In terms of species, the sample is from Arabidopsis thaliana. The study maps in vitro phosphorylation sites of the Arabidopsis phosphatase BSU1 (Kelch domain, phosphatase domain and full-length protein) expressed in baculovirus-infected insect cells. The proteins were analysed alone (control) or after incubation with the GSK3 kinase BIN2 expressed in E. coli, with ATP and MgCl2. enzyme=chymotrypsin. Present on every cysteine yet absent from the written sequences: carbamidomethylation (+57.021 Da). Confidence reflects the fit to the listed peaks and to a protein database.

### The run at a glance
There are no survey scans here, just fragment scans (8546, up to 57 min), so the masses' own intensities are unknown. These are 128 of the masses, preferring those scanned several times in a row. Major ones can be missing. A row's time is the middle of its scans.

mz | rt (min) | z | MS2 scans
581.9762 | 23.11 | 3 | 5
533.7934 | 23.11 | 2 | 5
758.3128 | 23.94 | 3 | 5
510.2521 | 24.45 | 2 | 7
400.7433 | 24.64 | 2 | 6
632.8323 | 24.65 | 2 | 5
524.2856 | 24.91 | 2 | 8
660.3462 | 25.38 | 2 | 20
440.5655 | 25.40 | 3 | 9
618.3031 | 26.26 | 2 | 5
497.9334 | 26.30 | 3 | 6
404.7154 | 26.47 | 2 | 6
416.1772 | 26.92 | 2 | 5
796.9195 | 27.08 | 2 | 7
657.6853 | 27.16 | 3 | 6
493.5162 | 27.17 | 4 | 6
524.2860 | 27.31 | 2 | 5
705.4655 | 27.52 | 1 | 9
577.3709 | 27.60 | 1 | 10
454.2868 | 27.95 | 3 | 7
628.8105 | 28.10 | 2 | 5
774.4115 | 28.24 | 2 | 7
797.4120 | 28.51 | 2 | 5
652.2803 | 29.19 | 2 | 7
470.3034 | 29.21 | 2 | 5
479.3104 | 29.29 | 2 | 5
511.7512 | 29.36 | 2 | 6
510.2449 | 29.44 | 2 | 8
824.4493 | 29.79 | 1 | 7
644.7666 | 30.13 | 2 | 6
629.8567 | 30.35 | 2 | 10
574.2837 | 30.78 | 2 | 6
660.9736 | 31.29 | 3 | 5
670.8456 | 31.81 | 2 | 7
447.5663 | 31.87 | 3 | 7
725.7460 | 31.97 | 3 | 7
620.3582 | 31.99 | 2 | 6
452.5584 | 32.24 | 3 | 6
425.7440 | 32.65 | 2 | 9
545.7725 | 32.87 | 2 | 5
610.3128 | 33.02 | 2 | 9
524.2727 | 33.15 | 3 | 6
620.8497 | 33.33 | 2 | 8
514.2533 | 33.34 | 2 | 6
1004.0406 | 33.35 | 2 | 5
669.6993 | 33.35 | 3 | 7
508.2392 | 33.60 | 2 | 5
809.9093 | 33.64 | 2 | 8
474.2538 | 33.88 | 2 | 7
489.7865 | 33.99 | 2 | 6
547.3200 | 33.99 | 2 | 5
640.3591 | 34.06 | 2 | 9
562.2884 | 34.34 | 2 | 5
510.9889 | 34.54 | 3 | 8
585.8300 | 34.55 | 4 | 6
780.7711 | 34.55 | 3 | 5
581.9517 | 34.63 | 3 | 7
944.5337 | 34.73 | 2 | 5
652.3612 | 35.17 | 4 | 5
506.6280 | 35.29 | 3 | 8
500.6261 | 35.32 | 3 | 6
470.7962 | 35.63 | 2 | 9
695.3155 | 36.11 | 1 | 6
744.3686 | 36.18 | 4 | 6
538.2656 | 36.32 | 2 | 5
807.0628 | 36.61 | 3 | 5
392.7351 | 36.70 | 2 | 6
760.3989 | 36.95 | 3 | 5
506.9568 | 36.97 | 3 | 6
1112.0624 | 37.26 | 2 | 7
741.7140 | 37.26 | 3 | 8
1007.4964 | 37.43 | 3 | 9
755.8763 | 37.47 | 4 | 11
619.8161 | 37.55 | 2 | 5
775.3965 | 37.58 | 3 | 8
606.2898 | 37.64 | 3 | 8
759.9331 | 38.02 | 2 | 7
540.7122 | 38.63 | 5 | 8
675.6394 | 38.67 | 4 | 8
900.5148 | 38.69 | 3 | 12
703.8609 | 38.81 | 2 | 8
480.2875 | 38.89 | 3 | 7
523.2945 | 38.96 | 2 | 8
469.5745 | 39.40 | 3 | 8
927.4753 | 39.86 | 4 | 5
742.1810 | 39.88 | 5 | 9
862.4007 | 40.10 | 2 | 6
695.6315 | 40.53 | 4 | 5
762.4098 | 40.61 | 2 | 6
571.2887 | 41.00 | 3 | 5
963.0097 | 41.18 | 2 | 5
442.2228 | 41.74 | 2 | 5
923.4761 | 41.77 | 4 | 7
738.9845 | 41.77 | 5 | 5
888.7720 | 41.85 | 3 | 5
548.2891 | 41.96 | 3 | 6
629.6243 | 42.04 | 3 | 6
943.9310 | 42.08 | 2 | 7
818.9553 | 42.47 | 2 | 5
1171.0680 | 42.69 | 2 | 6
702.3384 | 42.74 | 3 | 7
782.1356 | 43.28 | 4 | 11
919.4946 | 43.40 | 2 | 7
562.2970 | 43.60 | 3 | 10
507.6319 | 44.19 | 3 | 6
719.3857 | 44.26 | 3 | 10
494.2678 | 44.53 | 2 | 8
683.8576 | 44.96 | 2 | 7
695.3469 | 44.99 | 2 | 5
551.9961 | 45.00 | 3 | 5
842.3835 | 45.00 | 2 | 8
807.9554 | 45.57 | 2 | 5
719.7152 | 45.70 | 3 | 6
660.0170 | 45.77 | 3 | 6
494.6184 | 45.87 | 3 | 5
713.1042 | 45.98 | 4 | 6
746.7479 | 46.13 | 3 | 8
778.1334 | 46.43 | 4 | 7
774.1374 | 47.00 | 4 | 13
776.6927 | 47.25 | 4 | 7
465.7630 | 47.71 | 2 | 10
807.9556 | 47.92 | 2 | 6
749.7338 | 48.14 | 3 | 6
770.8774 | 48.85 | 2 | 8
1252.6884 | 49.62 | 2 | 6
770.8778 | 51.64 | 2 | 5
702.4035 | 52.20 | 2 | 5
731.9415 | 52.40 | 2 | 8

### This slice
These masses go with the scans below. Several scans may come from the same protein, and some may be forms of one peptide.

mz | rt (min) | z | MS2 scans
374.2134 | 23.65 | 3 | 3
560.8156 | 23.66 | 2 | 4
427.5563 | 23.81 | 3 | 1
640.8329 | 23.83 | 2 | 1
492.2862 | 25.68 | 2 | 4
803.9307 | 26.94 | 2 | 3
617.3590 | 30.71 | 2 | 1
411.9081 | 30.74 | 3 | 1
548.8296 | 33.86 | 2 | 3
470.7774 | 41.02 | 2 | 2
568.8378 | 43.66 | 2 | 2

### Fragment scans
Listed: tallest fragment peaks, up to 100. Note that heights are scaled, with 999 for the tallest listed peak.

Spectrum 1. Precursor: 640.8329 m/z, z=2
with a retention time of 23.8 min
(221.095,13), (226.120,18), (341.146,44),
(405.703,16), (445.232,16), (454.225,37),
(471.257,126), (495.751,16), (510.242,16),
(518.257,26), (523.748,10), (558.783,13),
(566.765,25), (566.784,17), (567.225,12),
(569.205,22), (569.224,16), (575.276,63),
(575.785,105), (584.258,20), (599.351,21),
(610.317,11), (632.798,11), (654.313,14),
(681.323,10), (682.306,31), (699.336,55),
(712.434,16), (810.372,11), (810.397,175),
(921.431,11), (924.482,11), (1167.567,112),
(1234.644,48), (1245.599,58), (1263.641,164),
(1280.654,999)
Sequence: CHRDIKPQNL (about even) / CHRDLKPQNL (about even)
I/L variants: identical fragment masses.
From: Shaggy-related protein kinase eta (ASK7, Q39011) (or a close relative)
Annotated peaks (top candidate):
m/z 405.70: b6²⁺
m/z 445.23: b7-H2O²⁺
m/z 454.23: b7²⁺
m/z 471.26: y4
m/z 518.26: b8²⁺
m/z 566.77: b9-NH3²⁺
m/z 569.22: b4
m/z 575.28: b9²⁺
m/z 599.35: y5
m/z 654.31: a5
m/z 682.31: b5
m/z 712.43: y6
m/z 810.40: b6
m/z 1280.65: precursor

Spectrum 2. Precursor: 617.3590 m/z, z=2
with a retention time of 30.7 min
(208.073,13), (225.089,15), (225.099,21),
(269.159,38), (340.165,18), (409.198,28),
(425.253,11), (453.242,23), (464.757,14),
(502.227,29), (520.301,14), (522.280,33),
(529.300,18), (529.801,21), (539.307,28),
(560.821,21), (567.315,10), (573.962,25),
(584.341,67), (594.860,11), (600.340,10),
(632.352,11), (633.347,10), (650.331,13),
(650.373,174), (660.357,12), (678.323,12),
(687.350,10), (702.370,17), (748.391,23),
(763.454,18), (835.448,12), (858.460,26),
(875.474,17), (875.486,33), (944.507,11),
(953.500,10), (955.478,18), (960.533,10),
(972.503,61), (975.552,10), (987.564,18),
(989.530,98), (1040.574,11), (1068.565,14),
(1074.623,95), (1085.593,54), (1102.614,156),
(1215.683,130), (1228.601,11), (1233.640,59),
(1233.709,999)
Sequence: HRDLKPQNLL (highly likely) / HRDIKPQNLL (less likely)
I/L variants: identical fragment masses.
From: Shaggy-related protein kinase eta (ASK7, Q39011) (or a close relative)
Annotated peaks (top candidate):
m/z 340.17: internal PQN
m/z 409.20: b3
m/z 522.28: b4
m/z 567.32: y5-NH3
m/z 584.34: y5
m/z 633.35: b5-NH3
m/z 650.37: b5
m/z 858.46: b7-NH3
m/z 875.49: b7
m/z 972.50: b8-NH3
m/z 989.53: b8
m/z 1074.62: a9
m/z 1085.59: b9-NH3
m/z 1102.61: b9
m/z 1233.71: precursor

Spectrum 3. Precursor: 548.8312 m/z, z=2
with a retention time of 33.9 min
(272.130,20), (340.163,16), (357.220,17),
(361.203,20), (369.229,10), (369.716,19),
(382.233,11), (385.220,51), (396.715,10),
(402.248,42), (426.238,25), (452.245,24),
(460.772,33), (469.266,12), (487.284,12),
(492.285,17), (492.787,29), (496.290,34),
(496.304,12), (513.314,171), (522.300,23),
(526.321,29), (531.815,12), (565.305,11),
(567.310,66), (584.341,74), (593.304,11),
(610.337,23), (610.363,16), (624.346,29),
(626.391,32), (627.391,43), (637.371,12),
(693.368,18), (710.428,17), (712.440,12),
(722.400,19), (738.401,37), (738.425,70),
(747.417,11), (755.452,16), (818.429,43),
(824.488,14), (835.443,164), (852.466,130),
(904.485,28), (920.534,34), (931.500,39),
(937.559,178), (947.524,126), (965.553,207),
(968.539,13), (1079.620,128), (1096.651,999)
Sequence: RDLKPQNLL (about even) / RDIKPQNLL (about even)
I/L variants: identical fragment masses.
From: Shaggy-related protein kinase eta (ASK7, Q39011) (or a close relative)
Annotated peaks (top candidate):
m/z 340.16: internal PQN
m/z 357.22: a3
m/z 361.20: b6-NH3²⁺
m/z 369.72: b6²⁺
m/z 385.22: b3
m/z 487.28: y4
m/z 496.29: b4-NH3
m/z 513.31: b4
m/z 567.31: y5-NH3
m/z 584.34: y5
m/z 610.36: b5
m/z 710.43: a6
m/z 712.44: y6
m/z 738.43: b6
m/z 835.44: b7-NH3
m/z 852.47: b7
m/z 937.56: a8
m/z 965.55: b8
m/z 1096.65: precursor

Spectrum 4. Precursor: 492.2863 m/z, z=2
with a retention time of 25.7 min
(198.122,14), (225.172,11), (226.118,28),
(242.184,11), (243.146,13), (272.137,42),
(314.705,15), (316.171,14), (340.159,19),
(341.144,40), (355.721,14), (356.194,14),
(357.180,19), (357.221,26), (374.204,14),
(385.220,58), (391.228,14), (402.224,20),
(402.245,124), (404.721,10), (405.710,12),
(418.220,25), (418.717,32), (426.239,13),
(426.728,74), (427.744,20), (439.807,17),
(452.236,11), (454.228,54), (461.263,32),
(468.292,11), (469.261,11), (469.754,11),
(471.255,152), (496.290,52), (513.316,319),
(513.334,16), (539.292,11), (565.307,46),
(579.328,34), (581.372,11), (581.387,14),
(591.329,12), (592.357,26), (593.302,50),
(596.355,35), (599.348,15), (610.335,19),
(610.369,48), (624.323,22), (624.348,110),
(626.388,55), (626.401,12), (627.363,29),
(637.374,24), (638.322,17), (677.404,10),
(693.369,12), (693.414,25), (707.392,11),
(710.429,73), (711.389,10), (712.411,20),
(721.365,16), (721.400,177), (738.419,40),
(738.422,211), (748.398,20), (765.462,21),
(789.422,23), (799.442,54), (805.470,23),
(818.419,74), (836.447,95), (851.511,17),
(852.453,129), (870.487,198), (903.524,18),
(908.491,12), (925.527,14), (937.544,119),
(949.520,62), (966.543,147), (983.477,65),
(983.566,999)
Sequence: RDLKPQNL (about even) / RDIKPQNL (about even)
I/L variants: identical fragment masses.
From: Shaggy-related protein kinase eta (ASK7, Q39011) (or a close relative)
Annotated peaks (top candidate):
m/z 272.14: b2
m/z 340.16: internal PQN
m/z 356.19: y3-H2O
m/z 357.18: y3-NH3
m/z 357.22: a3
m/z 374.20: y3
m/z 385.22: b3
m/z 418.22: b7-NH3²⁺
m/z 454.23: y4-NH3
m/z 471.26: y4
m/z 496.29: b4-NH3
m/z 513.32: b4
m/z 592.36: b5-H2O
m/z 599.35: y5
m/z 610.37: b5
m/z 710.43: a6
m/z 721.40: b6-NH3
m/z 738.42: b6
m/z 852.45: b7
m/z 983.57: precursor

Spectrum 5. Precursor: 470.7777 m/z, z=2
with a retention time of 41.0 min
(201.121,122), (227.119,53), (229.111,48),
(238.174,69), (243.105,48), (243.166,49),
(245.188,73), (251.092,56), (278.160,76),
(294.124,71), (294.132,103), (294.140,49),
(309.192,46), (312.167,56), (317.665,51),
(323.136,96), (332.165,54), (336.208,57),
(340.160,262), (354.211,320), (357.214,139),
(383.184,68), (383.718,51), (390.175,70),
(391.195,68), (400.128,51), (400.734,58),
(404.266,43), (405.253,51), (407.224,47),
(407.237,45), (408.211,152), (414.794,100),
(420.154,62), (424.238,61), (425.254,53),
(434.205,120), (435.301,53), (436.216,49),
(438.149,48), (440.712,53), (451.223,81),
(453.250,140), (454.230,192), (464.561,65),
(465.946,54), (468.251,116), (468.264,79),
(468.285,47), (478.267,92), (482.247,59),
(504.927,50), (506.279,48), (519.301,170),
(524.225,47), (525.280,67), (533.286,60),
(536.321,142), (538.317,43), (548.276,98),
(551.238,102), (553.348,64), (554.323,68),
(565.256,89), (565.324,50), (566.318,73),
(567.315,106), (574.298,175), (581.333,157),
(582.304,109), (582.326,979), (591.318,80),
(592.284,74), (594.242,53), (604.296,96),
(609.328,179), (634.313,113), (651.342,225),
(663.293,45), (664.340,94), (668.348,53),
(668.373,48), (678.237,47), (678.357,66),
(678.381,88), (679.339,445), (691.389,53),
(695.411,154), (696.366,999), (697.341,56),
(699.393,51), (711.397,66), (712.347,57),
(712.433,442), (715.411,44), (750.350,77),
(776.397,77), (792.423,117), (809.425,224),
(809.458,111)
Sequence: DLKPQNLL (about even) / DIKPQNLL (about even)
I/L variants: identical fragment masses.
From: Shaggy-related protein kinase eta (ASK7, Q39011) (or a close relative)
Annotated peaks (top candidate):
m/z 201.12: a2
m/z 245.19: y2
m/z 340.16: internal PQN
m/z 354.21: internal KPQ
m/z 357.21: b3
m/z 567.32: y5-NH3
m/z 582.33: b5
m/z 668.37: a6
m/z 678.36: b6-H2O
m/z 679.34: b6-NH3
m/z 695.41: y6-NH3
m/z 696.37: b6
m/z 712.43: y6
m/z 792.42: b7-NH3
m/z 809.46: b7

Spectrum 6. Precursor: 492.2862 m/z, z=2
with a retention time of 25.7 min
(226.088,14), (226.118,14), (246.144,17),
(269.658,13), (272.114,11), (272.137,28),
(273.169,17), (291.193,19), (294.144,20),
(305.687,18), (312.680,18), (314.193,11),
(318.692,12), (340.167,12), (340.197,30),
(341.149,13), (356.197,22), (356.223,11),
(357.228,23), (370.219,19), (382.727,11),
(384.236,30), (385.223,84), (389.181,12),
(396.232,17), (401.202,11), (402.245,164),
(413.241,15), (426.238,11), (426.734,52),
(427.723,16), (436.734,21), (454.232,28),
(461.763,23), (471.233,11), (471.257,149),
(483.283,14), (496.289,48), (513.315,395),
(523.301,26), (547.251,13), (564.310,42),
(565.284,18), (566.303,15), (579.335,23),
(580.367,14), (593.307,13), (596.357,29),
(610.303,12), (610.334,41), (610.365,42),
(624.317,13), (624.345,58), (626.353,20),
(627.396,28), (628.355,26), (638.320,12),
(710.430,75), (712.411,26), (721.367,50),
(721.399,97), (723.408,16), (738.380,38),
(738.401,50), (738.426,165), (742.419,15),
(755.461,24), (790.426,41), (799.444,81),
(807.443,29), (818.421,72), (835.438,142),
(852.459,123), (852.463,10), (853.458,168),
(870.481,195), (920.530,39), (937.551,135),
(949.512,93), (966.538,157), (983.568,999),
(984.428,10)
Sequence: RDLKPQNL (about even) / RDIKPQNL (about even)
I/L variants: identical fragment masses.
From: Shaggy-related protein kinase eta (ASK7, Q39011) (or a close relative)
Annotated peaks (top candidate):
m/z 246.14: y2
m/z 272.14: b2
m/z 305.69: b5²⁺
m/z 357.23: a3
m/z 385.22: b3
m/z 426.73: b7²⁺
m/z 454.23: y4-NH3
m/z 471.26: y4
m/z 483.28: precursor-H2O²⁺
m/z 496.29: b4-NH3
m/z 513.32: b4
m/z 610.37: b5
m/z 710.43: a6
m/z 721.40: b6-NH3
m/z 738.43: b6
m/z 835.44: b7-NH3
m/z 852.46: b7
m/z 983.57: precursor

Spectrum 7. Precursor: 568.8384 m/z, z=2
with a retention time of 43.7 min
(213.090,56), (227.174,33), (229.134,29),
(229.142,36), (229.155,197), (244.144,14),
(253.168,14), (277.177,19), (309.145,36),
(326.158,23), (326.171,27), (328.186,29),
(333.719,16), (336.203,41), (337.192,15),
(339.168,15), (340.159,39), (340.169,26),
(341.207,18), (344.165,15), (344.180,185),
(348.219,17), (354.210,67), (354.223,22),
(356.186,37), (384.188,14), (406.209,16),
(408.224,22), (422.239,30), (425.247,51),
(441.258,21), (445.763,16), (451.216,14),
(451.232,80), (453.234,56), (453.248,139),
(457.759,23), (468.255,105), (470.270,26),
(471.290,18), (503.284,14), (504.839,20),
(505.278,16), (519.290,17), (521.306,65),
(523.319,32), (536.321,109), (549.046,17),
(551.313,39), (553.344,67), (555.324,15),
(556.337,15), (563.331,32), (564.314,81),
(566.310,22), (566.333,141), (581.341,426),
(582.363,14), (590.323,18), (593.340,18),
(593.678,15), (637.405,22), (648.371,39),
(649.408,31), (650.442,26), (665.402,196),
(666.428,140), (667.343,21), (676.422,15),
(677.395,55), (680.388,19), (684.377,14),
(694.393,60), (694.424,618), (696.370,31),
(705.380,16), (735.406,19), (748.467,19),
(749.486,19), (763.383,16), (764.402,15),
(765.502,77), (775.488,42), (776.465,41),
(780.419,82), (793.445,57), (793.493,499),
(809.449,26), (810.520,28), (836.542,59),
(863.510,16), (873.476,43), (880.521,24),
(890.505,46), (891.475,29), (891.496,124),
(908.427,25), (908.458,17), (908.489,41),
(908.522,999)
Sequence: KPQNLLVDPL (almost certain)
From: Shaggy-related protein kinase eta (ASK7, Q39011) (or a close relative)
Annotated peaks:
m/z 227.17: internal LL
m/z 229.16: y2
m/z 326.17: y3-H2O
m/z 328.19: internal LVD
m/z 336.20: b3-H2O
m/z 337.19: b3-NH3
m/z 340.16: internal PQN
m/z 344.18: y3
m/z 354.21: b3
m/z 425.25: y4-H2O
m/z 445.76: b8-H2O²⁺
m/z 451.23: b4-NH3
m/z 453.25: internal PQNL
m/z 468.26: b4
m/z 503.28: b9²⁺
m/z 553.34: a5
m/z 556.34: y5
m/z 563.33: b5-H2O
m/z 564.31: b5-NH3
m/z 566.33: internal PQNLL
m/z 581.34: b5
m/z 665.40: internal PQNLLV
m/z 666.43: a6
m/z 676.42: b6-H2O
m/z 677.40: b6-NH3
m/z 694.42: b6
m/z 765.50: a7
m/z 775.49: b7-H2O
m/z 776.47: b7-NH3
m/z 793.49: b7
m/z 880.52: a8
m/z 890.51: b8-H2O
m/z 891.50: b8-NH3
m/z 908.52: b8

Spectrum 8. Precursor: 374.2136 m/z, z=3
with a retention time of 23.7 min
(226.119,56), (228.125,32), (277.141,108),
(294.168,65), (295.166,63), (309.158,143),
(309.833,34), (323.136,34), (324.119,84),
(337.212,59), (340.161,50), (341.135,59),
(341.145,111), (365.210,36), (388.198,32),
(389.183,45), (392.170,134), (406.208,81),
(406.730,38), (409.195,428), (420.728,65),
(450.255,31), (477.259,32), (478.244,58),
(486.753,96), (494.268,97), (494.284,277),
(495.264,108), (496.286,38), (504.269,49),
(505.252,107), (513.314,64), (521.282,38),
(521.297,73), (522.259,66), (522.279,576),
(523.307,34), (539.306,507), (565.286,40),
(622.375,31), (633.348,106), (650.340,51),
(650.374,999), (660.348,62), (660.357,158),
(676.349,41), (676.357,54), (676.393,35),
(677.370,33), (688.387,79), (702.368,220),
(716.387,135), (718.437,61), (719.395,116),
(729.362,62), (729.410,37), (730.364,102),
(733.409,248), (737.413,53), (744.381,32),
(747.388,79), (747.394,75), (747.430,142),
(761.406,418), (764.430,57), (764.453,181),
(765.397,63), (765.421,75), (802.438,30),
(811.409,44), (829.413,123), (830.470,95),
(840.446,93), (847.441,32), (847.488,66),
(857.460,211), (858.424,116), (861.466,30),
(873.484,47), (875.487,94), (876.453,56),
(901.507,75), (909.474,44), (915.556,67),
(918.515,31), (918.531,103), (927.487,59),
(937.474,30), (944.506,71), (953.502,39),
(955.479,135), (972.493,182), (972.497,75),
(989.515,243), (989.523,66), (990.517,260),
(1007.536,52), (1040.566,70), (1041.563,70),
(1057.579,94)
Sequence: HRDIKPQNL (about even) / HRDLKPQNL (about even)
I/L variants: identical fragment masses.
From: Shaggy-related protein kinase eta (ASK7, Q39011) (or a close relative)
Annotated peaks (top candidate):
m/z 277.14: b2-NH3
m/z 294.17: b2
m/z 340.16: internal PQN
m/z 365.21: b6-H2O²⁺
m/z 392.17: b3-NH3
m/z 409.20: b3
m/z 486.75: b8-NH3²⁺
m/z 494.28: a4
m/z 495.26: b8²⁺
m/z 504.27: b4-H2O
m/z 505.25: b4-NH3
m/z 513.31: internal RDIK
m/z 522.28: b4
m/z 622.38: a5
m/z 633.35: b5-NH3
m/z 650.37: b5
m/z 729.41: b6-H2O
m/z 747.43: b6
m/z 847.49: a7
m/z 875.49: b7
m/z 972.50: b8-NH3
m/z 989.52: b8

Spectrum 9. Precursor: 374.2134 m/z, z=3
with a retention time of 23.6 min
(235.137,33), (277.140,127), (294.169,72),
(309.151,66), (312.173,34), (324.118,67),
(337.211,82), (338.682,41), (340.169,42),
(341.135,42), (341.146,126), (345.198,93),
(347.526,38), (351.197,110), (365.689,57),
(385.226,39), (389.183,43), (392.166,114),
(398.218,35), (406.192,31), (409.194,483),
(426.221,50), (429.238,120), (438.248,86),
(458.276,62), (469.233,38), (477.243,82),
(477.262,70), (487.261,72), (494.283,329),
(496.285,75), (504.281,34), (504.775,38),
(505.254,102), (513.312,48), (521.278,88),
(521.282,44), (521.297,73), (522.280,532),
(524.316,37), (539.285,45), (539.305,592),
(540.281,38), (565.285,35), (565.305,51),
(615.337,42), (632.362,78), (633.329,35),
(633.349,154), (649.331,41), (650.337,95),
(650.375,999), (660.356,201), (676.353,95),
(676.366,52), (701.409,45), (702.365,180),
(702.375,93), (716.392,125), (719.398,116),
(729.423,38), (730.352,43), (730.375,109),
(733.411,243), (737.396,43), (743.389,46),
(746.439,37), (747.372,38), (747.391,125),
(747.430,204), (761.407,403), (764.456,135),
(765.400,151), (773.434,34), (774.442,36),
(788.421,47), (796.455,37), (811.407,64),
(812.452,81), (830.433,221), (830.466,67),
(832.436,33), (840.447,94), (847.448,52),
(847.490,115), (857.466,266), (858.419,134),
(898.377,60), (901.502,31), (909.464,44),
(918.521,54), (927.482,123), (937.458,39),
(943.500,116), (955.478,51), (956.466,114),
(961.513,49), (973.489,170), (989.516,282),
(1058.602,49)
Against scan 2, the neutral mass is about 113.09 Da lighter. Shared peaks include scan 2's b3, b4, b5 and b8.
Sequence: HRDLKPQNL (highly likely) / HRDIKPQNL (less likely)
I/L variants: identical fragment masses.
From: Shaggy-related protein kinase eta (ASK7, Q39011) (or a close relative)
Annotated peaks (top candidate):
m/z 277.14: b2-NH3
m/z 294.17: b2
m/z 392.17: b3-NH3
m/z 409.19: b3
m/z 429.24: b7-H2O²⁺
m/z 438.25: b7²⁺
m/z 494.28: a4
m/z 505.25: b4-NH3
m/z 513.31: internal RDLK
m/z 522.28: b4
m/z 632.36: b5-H2O
m/z 633.35: b5-NH3
m/z 650.38: b5
m/z 729.42: b6-H2O
m/z 747.43: b6
m/z 857.47: b7-H2O
m/z 989.52: b8

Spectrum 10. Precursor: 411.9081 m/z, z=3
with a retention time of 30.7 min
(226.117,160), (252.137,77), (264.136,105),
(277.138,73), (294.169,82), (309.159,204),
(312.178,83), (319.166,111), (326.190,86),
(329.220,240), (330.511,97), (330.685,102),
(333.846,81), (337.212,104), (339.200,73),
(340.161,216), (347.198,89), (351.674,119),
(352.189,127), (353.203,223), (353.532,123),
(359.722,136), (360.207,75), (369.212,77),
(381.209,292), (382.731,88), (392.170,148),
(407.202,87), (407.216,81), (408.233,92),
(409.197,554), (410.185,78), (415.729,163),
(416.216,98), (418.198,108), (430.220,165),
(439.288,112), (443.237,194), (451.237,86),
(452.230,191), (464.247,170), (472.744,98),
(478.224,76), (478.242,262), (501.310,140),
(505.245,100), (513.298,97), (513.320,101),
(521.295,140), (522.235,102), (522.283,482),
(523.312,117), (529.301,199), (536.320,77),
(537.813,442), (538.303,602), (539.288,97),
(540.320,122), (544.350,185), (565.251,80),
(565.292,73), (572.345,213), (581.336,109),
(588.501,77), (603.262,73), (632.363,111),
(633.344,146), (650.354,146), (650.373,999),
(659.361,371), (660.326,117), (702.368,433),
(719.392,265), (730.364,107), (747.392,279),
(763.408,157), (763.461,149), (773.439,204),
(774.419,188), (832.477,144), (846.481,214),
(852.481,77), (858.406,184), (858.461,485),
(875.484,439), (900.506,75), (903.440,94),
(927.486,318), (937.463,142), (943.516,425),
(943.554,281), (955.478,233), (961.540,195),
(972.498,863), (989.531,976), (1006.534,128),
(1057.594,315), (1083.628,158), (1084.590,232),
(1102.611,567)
The same neutral mass as scan 2, at another charge and at about the same time. Shared peaks include that scan's b3, b4, b5, b7, b8 and b9.
Sequence: HRDLKPQNLL (highly likely) / HRDIKPQNLL (less likely)
I/L variants: identical fragment masses.
From: Shaggy-related protein kinase eta (ASK7, Q39011) (or a close relative)
Annotated peaks (top candidate):
m/z 277.14: b2-NH3
m/z 294.17: b2
m/z 340.16: internal PQN
m/z 392.17: b3-NH3
m/z 409.20: b3
m/z 505.25: b4-NH3
m/z 513.32: internal RDLK
m/z 522.28: b4
m/z 540.32: y9-NH3²⁺
m/z 632.36: b5-H2O
m/z 633.34: b5-NH3
m/z 650.37: b5
m/z 858.46: b7-NH3
m/z 875.48: b7
m/z 961.54: a8
m/z 972.50: b8-NH3
m/z 989.53: b8
m/z 1084.59: b9-H2O
m/z 1102.61: b9

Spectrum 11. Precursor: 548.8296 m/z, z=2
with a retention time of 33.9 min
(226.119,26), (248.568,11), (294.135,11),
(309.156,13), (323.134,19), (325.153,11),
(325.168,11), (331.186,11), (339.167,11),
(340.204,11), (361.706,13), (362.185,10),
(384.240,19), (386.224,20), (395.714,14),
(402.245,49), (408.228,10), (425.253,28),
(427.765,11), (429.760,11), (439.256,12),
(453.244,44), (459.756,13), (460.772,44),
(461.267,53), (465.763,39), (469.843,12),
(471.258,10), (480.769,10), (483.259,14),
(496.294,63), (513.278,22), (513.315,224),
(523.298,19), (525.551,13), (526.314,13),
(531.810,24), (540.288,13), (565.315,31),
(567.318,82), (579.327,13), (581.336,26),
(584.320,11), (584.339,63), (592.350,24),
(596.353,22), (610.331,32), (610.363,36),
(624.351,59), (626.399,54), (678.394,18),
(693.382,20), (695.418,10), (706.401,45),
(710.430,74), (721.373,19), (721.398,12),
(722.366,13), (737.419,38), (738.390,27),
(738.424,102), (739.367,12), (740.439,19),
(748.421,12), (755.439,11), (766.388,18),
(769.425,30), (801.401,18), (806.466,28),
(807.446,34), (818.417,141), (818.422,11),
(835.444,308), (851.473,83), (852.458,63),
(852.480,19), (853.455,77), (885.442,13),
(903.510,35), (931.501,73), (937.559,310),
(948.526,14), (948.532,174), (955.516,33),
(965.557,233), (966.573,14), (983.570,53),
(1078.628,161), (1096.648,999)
Sequence: RDLKPQNLL (about even) / RDIKPQNLL (about even)
I/L variants: identical fragment masses.
From: Shaggy-related protein kinase eta (ASK7, Q39011) (or a close relative)
Annotated peaks (top candidate):
m/z 453.24: internal PQNL
m/z 496.29: b4-NH3
m/z 513.32: b4
m/z 567.32: y5-NH3
m/z 584.34: y5
m/z 592.35: b5-H2O
m/z 610.36: b5
m/z 695.42: y6-NH3
m/z 710.43: a6
m/z 721.40: b6-NH3
m/z 738.42: b6
m/z 835.44: b7-NH3
m/z 852.46: b7
m/z 937.56: a8
m/z 948.53: b8-NH3
m/z 965.56: b8
m/z 1096.65: precursor

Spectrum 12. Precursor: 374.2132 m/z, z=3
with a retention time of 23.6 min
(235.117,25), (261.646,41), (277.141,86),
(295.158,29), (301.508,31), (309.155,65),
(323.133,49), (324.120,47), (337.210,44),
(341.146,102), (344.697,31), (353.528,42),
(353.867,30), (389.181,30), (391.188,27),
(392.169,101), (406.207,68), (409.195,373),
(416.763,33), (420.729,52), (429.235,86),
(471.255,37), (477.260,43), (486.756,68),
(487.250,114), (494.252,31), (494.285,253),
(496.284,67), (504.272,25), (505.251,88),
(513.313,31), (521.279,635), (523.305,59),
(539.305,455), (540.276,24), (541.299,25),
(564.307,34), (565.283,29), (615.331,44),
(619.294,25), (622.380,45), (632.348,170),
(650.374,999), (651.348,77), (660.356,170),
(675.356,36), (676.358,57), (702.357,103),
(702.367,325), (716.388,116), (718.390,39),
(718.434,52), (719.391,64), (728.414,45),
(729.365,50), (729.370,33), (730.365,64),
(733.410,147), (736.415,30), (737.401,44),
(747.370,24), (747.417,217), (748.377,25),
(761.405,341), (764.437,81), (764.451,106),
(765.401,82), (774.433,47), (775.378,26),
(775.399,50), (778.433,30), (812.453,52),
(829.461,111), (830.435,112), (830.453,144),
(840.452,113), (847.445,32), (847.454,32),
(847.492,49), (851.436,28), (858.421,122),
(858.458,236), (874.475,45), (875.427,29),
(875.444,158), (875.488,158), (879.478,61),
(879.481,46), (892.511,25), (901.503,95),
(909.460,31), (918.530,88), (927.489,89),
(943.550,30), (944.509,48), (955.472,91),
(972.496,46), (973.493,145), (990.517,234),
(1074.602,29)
Sequence: HRDIKPQNL (about even) / HRDLKPQNL (about even)
I/L variants: identical fragment masses.
From: Shaggy-related protein kinase eta (ASK7, Q39011) (or a close relative)
Annotated peaks (top candidate):
m/z 261.65: b4²⁺
m/z 277.14: b2-NH3
m/z 391.19: b3-H2O
m/z 392.17: b3-NH3
m/z 409.20: b3
m/z 429.24: b7-H2O²⁺
m/z 471.26: y4
m/z 486.76: b8-NH3²⁺
m/z 504.27: b4-H2O
m/z 505.25: b4-NH3
m/z 513.31: internal RDIK
m/z 622.38: a5
m/z 650.37: b5
m/z 747.42: b6
m/z 847.49: a7
m/z 858.46: b7-NH3
m/z 875.49: b7
m/z 972.50: b8-NH3

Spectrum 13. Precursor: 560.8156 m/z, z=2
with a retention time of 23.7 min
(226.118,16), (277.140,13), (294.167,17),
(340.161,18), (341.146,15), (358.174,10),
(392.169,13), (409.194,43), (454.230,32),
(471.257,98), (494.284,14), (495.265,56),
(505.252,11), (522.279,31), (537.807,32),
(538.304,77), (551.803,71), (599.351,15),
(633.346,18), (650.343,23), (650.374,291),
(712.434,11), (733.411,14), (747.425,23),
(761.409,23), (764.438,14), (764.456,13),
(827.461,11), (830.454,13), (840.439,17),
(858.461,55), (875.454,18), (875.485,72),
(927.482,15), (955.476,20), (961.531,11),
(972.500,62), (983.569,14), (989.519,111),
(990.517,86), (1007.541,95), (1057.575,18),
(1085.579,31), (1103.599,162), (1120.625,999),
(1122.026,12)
The same neutral mass as scan 9, in a different charge state and at about the same time. Recurring here: that scan's b2, b3, b4, b5, b6 and b8.
Sequence: HRDLKPQNL (highly likely) / HRDIKPQNL (less likely)
I/L variants: identical fragment masses.
From: Shaggy-related protein kinase eta (ASK7, Q39011) (or a close relative)
Annotated peaks (top candidate):
m/z 277.14: b2-NH3
m/z 294.17: b2
m/z 340.16: internal PQN
m/z 392.17: b3-NH3
m/z 409.19: b3
m/z 454.23: y4-NH3
m/z 471.26: y4
m/z 494.28: a4
m/z 495.27: b8²⁺
m/z 505.25: b4-NH3
m/z 522.28: b4
m/z 599.35: y5
m/z 633.35: b5-NH3
m/z 650.37: b5
m/z 712.43: y6
m/z 747.43: b6
m/z 827.46: y7
m/z 858.46: b7-NH3
m/z 875.49: b7
m/z 961.53: a8
m/z 972.50: b8-NH3
m/z 983.57: y8
m/z 989.52: b8
m/z 990.52: b8 M+1
m/z 1120.63: precursor

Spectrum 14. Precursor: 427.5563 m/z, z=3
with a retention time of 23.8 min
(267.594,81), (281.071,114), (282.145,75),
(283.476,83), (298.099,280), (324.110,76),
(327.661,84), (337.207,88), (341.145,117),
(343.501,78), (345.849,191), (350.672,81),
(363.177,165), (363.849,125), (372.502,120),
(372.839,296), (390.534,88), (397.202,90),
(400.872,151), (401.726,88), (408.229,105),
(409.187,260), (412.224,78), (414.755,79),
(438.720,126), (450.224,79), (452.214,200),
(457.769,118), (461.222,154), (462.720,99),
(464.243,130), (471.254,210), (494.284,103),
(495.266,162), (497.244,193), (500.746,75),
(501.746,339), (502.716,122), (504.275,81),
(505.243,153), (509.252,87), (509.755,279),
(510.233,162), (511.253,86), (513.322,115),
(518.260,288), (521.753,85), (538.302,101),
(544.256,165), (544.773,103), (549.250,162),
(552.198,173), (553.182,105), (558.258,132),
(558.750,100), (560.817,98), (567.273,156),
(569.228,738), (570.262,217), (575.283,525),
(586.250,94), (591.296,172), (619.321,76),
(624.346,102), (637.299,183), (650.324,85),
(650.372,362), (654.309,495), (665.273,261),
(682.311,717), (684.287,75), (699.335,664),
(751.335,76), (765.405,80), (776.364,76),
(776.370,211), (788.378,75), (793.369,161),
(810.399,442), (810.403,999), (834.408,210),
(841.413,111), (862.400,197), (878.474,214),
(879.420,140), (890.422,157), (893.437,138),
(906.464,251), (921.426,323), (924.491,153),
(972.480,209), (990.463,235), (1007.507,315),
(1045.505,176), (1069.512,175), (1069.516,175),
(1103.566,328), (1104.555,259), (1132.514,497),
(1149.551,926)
Sequence: CHRDIKPQNL (about even) / CHRDLKPQNL (about even)
I/L variants: identical fragment masses.
From: Shaggy-related protein kinase eta (ASK7, Q39011) (or a close relative)
Annotated peaks (top candidate):
m/z 298.10: b2
m/z 471.25: y4
m/z 509.25: b8-H2O²⁺
m/z 509.76: b8-NH3²⁺
m/z 518.26: b8²⁺
m/z 552.20: b4-NH3
m/z 560.82: y9²⁺
m/z 569.23: b4
m/z 575.28: b9²⁺
m/z 665.27: b5-NH3
m/z 682.31: b5
m/z 793.37: b6-NH3
m/z 810.40: b6
m/z 890.42: b7-NH3
m/z 1132.51: b9-NH3
m/z 1149.55: b9

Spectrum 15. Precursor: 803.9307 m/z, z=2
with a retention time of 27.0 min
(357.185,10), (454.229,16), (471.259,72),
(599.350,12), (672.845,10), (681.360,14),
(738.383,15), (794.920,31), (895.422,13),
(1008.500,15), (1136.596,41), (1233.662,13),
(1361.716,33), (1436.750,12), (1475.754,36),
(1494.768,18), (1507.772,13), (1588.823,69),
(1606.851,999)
Relative to scan 9, the neutral mass is about 486.23 Da heavier. Shifted by that mass, divided by the ion's charge: scan 9's b3 to 895.42 (b8 here), b4 to 1008.50 (b9 here), b5 to 1136.60 (b10 here), b6 to 1233.66 (b11 here), b7²⁺ to 681.36 (b12²⁺ here).
Sequence: VAGVCHRDLKPQNL (almost certain)
From: Shaggy-related protein kinase eta (ASK7, Q39011)
Annotated peaks:
m/z 454.23: y4-NH3
m/z 471.26: y4
m/z 599.35: y5
m/z 672.85: b12-NH3²⁺
m/z 681.36: b12²⁺
m/z 738.38: b13²⁺
m/z 794.92: precursor-H2O²⁺
m/z 895.42: b8
m/z 1008.50: b9
m/z 1136.60: b10
m/z 1233.66: b11
m/z 1361.72: b12
m/z 1436.75: y12
m/z 1475.75: b13
m/z 1507.77: y13
m/z 1606.85: precursor

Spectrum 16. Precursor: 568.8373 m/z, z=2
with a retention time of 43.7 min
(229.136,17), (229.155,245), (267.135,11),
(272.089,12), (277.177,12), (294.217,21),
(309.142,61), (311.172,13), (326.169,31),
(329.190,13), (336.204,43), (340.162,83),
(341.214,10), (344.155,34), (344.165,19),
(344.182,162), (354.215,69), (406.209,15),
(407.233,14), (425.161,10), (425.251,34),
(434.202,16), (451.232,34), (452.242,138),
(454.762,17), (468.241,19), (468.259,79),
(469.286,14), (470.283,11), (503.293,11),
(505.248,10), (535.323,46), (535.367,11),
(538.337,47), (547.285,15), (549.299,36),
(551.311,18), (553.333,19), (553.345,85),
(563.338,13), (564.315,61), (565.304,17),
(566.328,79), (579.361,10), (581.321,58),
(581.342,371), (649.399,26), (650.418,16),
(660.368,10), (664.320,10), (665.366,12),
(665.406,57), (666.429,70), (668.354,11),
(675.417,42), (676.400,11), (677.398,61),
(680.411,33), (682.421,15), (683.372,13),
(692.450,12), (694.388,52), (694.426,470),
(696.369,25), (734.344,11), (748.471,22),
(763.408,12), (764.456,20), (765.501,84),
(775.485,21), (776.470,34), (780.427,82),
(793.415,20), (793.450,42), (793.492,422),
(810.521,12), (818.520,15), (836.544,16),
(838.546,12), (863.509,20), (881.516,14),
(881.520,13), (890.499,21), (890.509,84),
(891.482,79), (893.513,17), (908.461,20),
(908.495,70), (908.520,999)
The same precursor as scan 7 and at about the same time. Shared peaks include that scan's b4, b5, b6, b7, b8, b9²⁺, y2 and y3.
Sequence: KPQNLLVDPL (almost certain)
From: Shaggy-related protein kinase eta (ASK7, Q39011) (or a close relative)
Annotated peaks:
m/z 229.16: y2
m/z 326.17: y3-H2O
m/z 336.20: b3-H2O
m/z 340.16: internal PQN
m/z 344.18: y3
m/z 354.22: b3
m/z 451.23: b4-NH3
m/z 454.76: b8²⁺
m/z 468.26: b4
m/z 503.29: b9²⁺
m/z 553.35: a5
m/z 563.34: b5-H2O
m/z 564.32: b5-NH3
m/z 566.33: internal PQNLL
m/z 581.34: b5
m/z 666.43: a6
m/z 677.40: b6-NH3
m/z 694.43: b6
m/z 765.50: a7
m/z 775.49: b7-H2O
m/z 776.47: b7-NH3
m/z 793.49: b7
m/z 890.51: b8-H2O
m/z 891.48: b8-NH3
m/z 893.51: y8-H2O
m/z 908.52: b8

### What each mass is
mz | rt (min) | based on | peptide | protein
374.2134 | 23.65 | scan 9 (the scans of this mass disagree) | HRDLKPQNL | ASK7 (or a close relative)
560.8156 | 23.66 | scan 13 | HRDLKPQNL | ASK7 (or a close relative)
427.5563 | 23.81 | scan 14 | CHRDIKPQNL (I or L uncertain) | ASK7 (or a close relative)
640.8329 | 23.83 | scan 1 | CHRDIKPQNL (I or L uncertain) | ASK7 (or a close relative)
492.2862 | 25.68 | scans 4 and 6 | RDLKPQNL (I or L uncertain) | ASK7 (or a close relative)
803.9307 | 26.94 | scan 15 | VAGVCHRDLKPQNL | ASK7
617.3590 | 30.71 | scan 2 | HRDLKPQNLL | ASK7 (or a close relative)
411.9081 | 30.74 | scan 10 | HRDLKPQNLL | ASK7 (or a close relative)
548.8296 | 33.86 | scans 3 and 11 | RDLKPQNLL (I or L uncertain) | ASK7 (or a close relative)
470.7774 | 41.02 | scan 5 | DLKPQNLL (I or L uncertain) | ASK7 (or a close relative)
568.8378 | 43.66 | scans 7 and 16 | KPQNLLVDPL | ASK7 (or a close relative)

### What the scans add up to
- Scans 1, 2, 3, 4, 5, 6, 7, 8, 9, 10, 11, 12, 13, 14, 15 and 16: 9 peptides of Shaggy-related protein kinase eta (ASK7, Q39011). These scans cover residues 158-176 of its 380 residues. 8 of the peptides could also come from a close relative.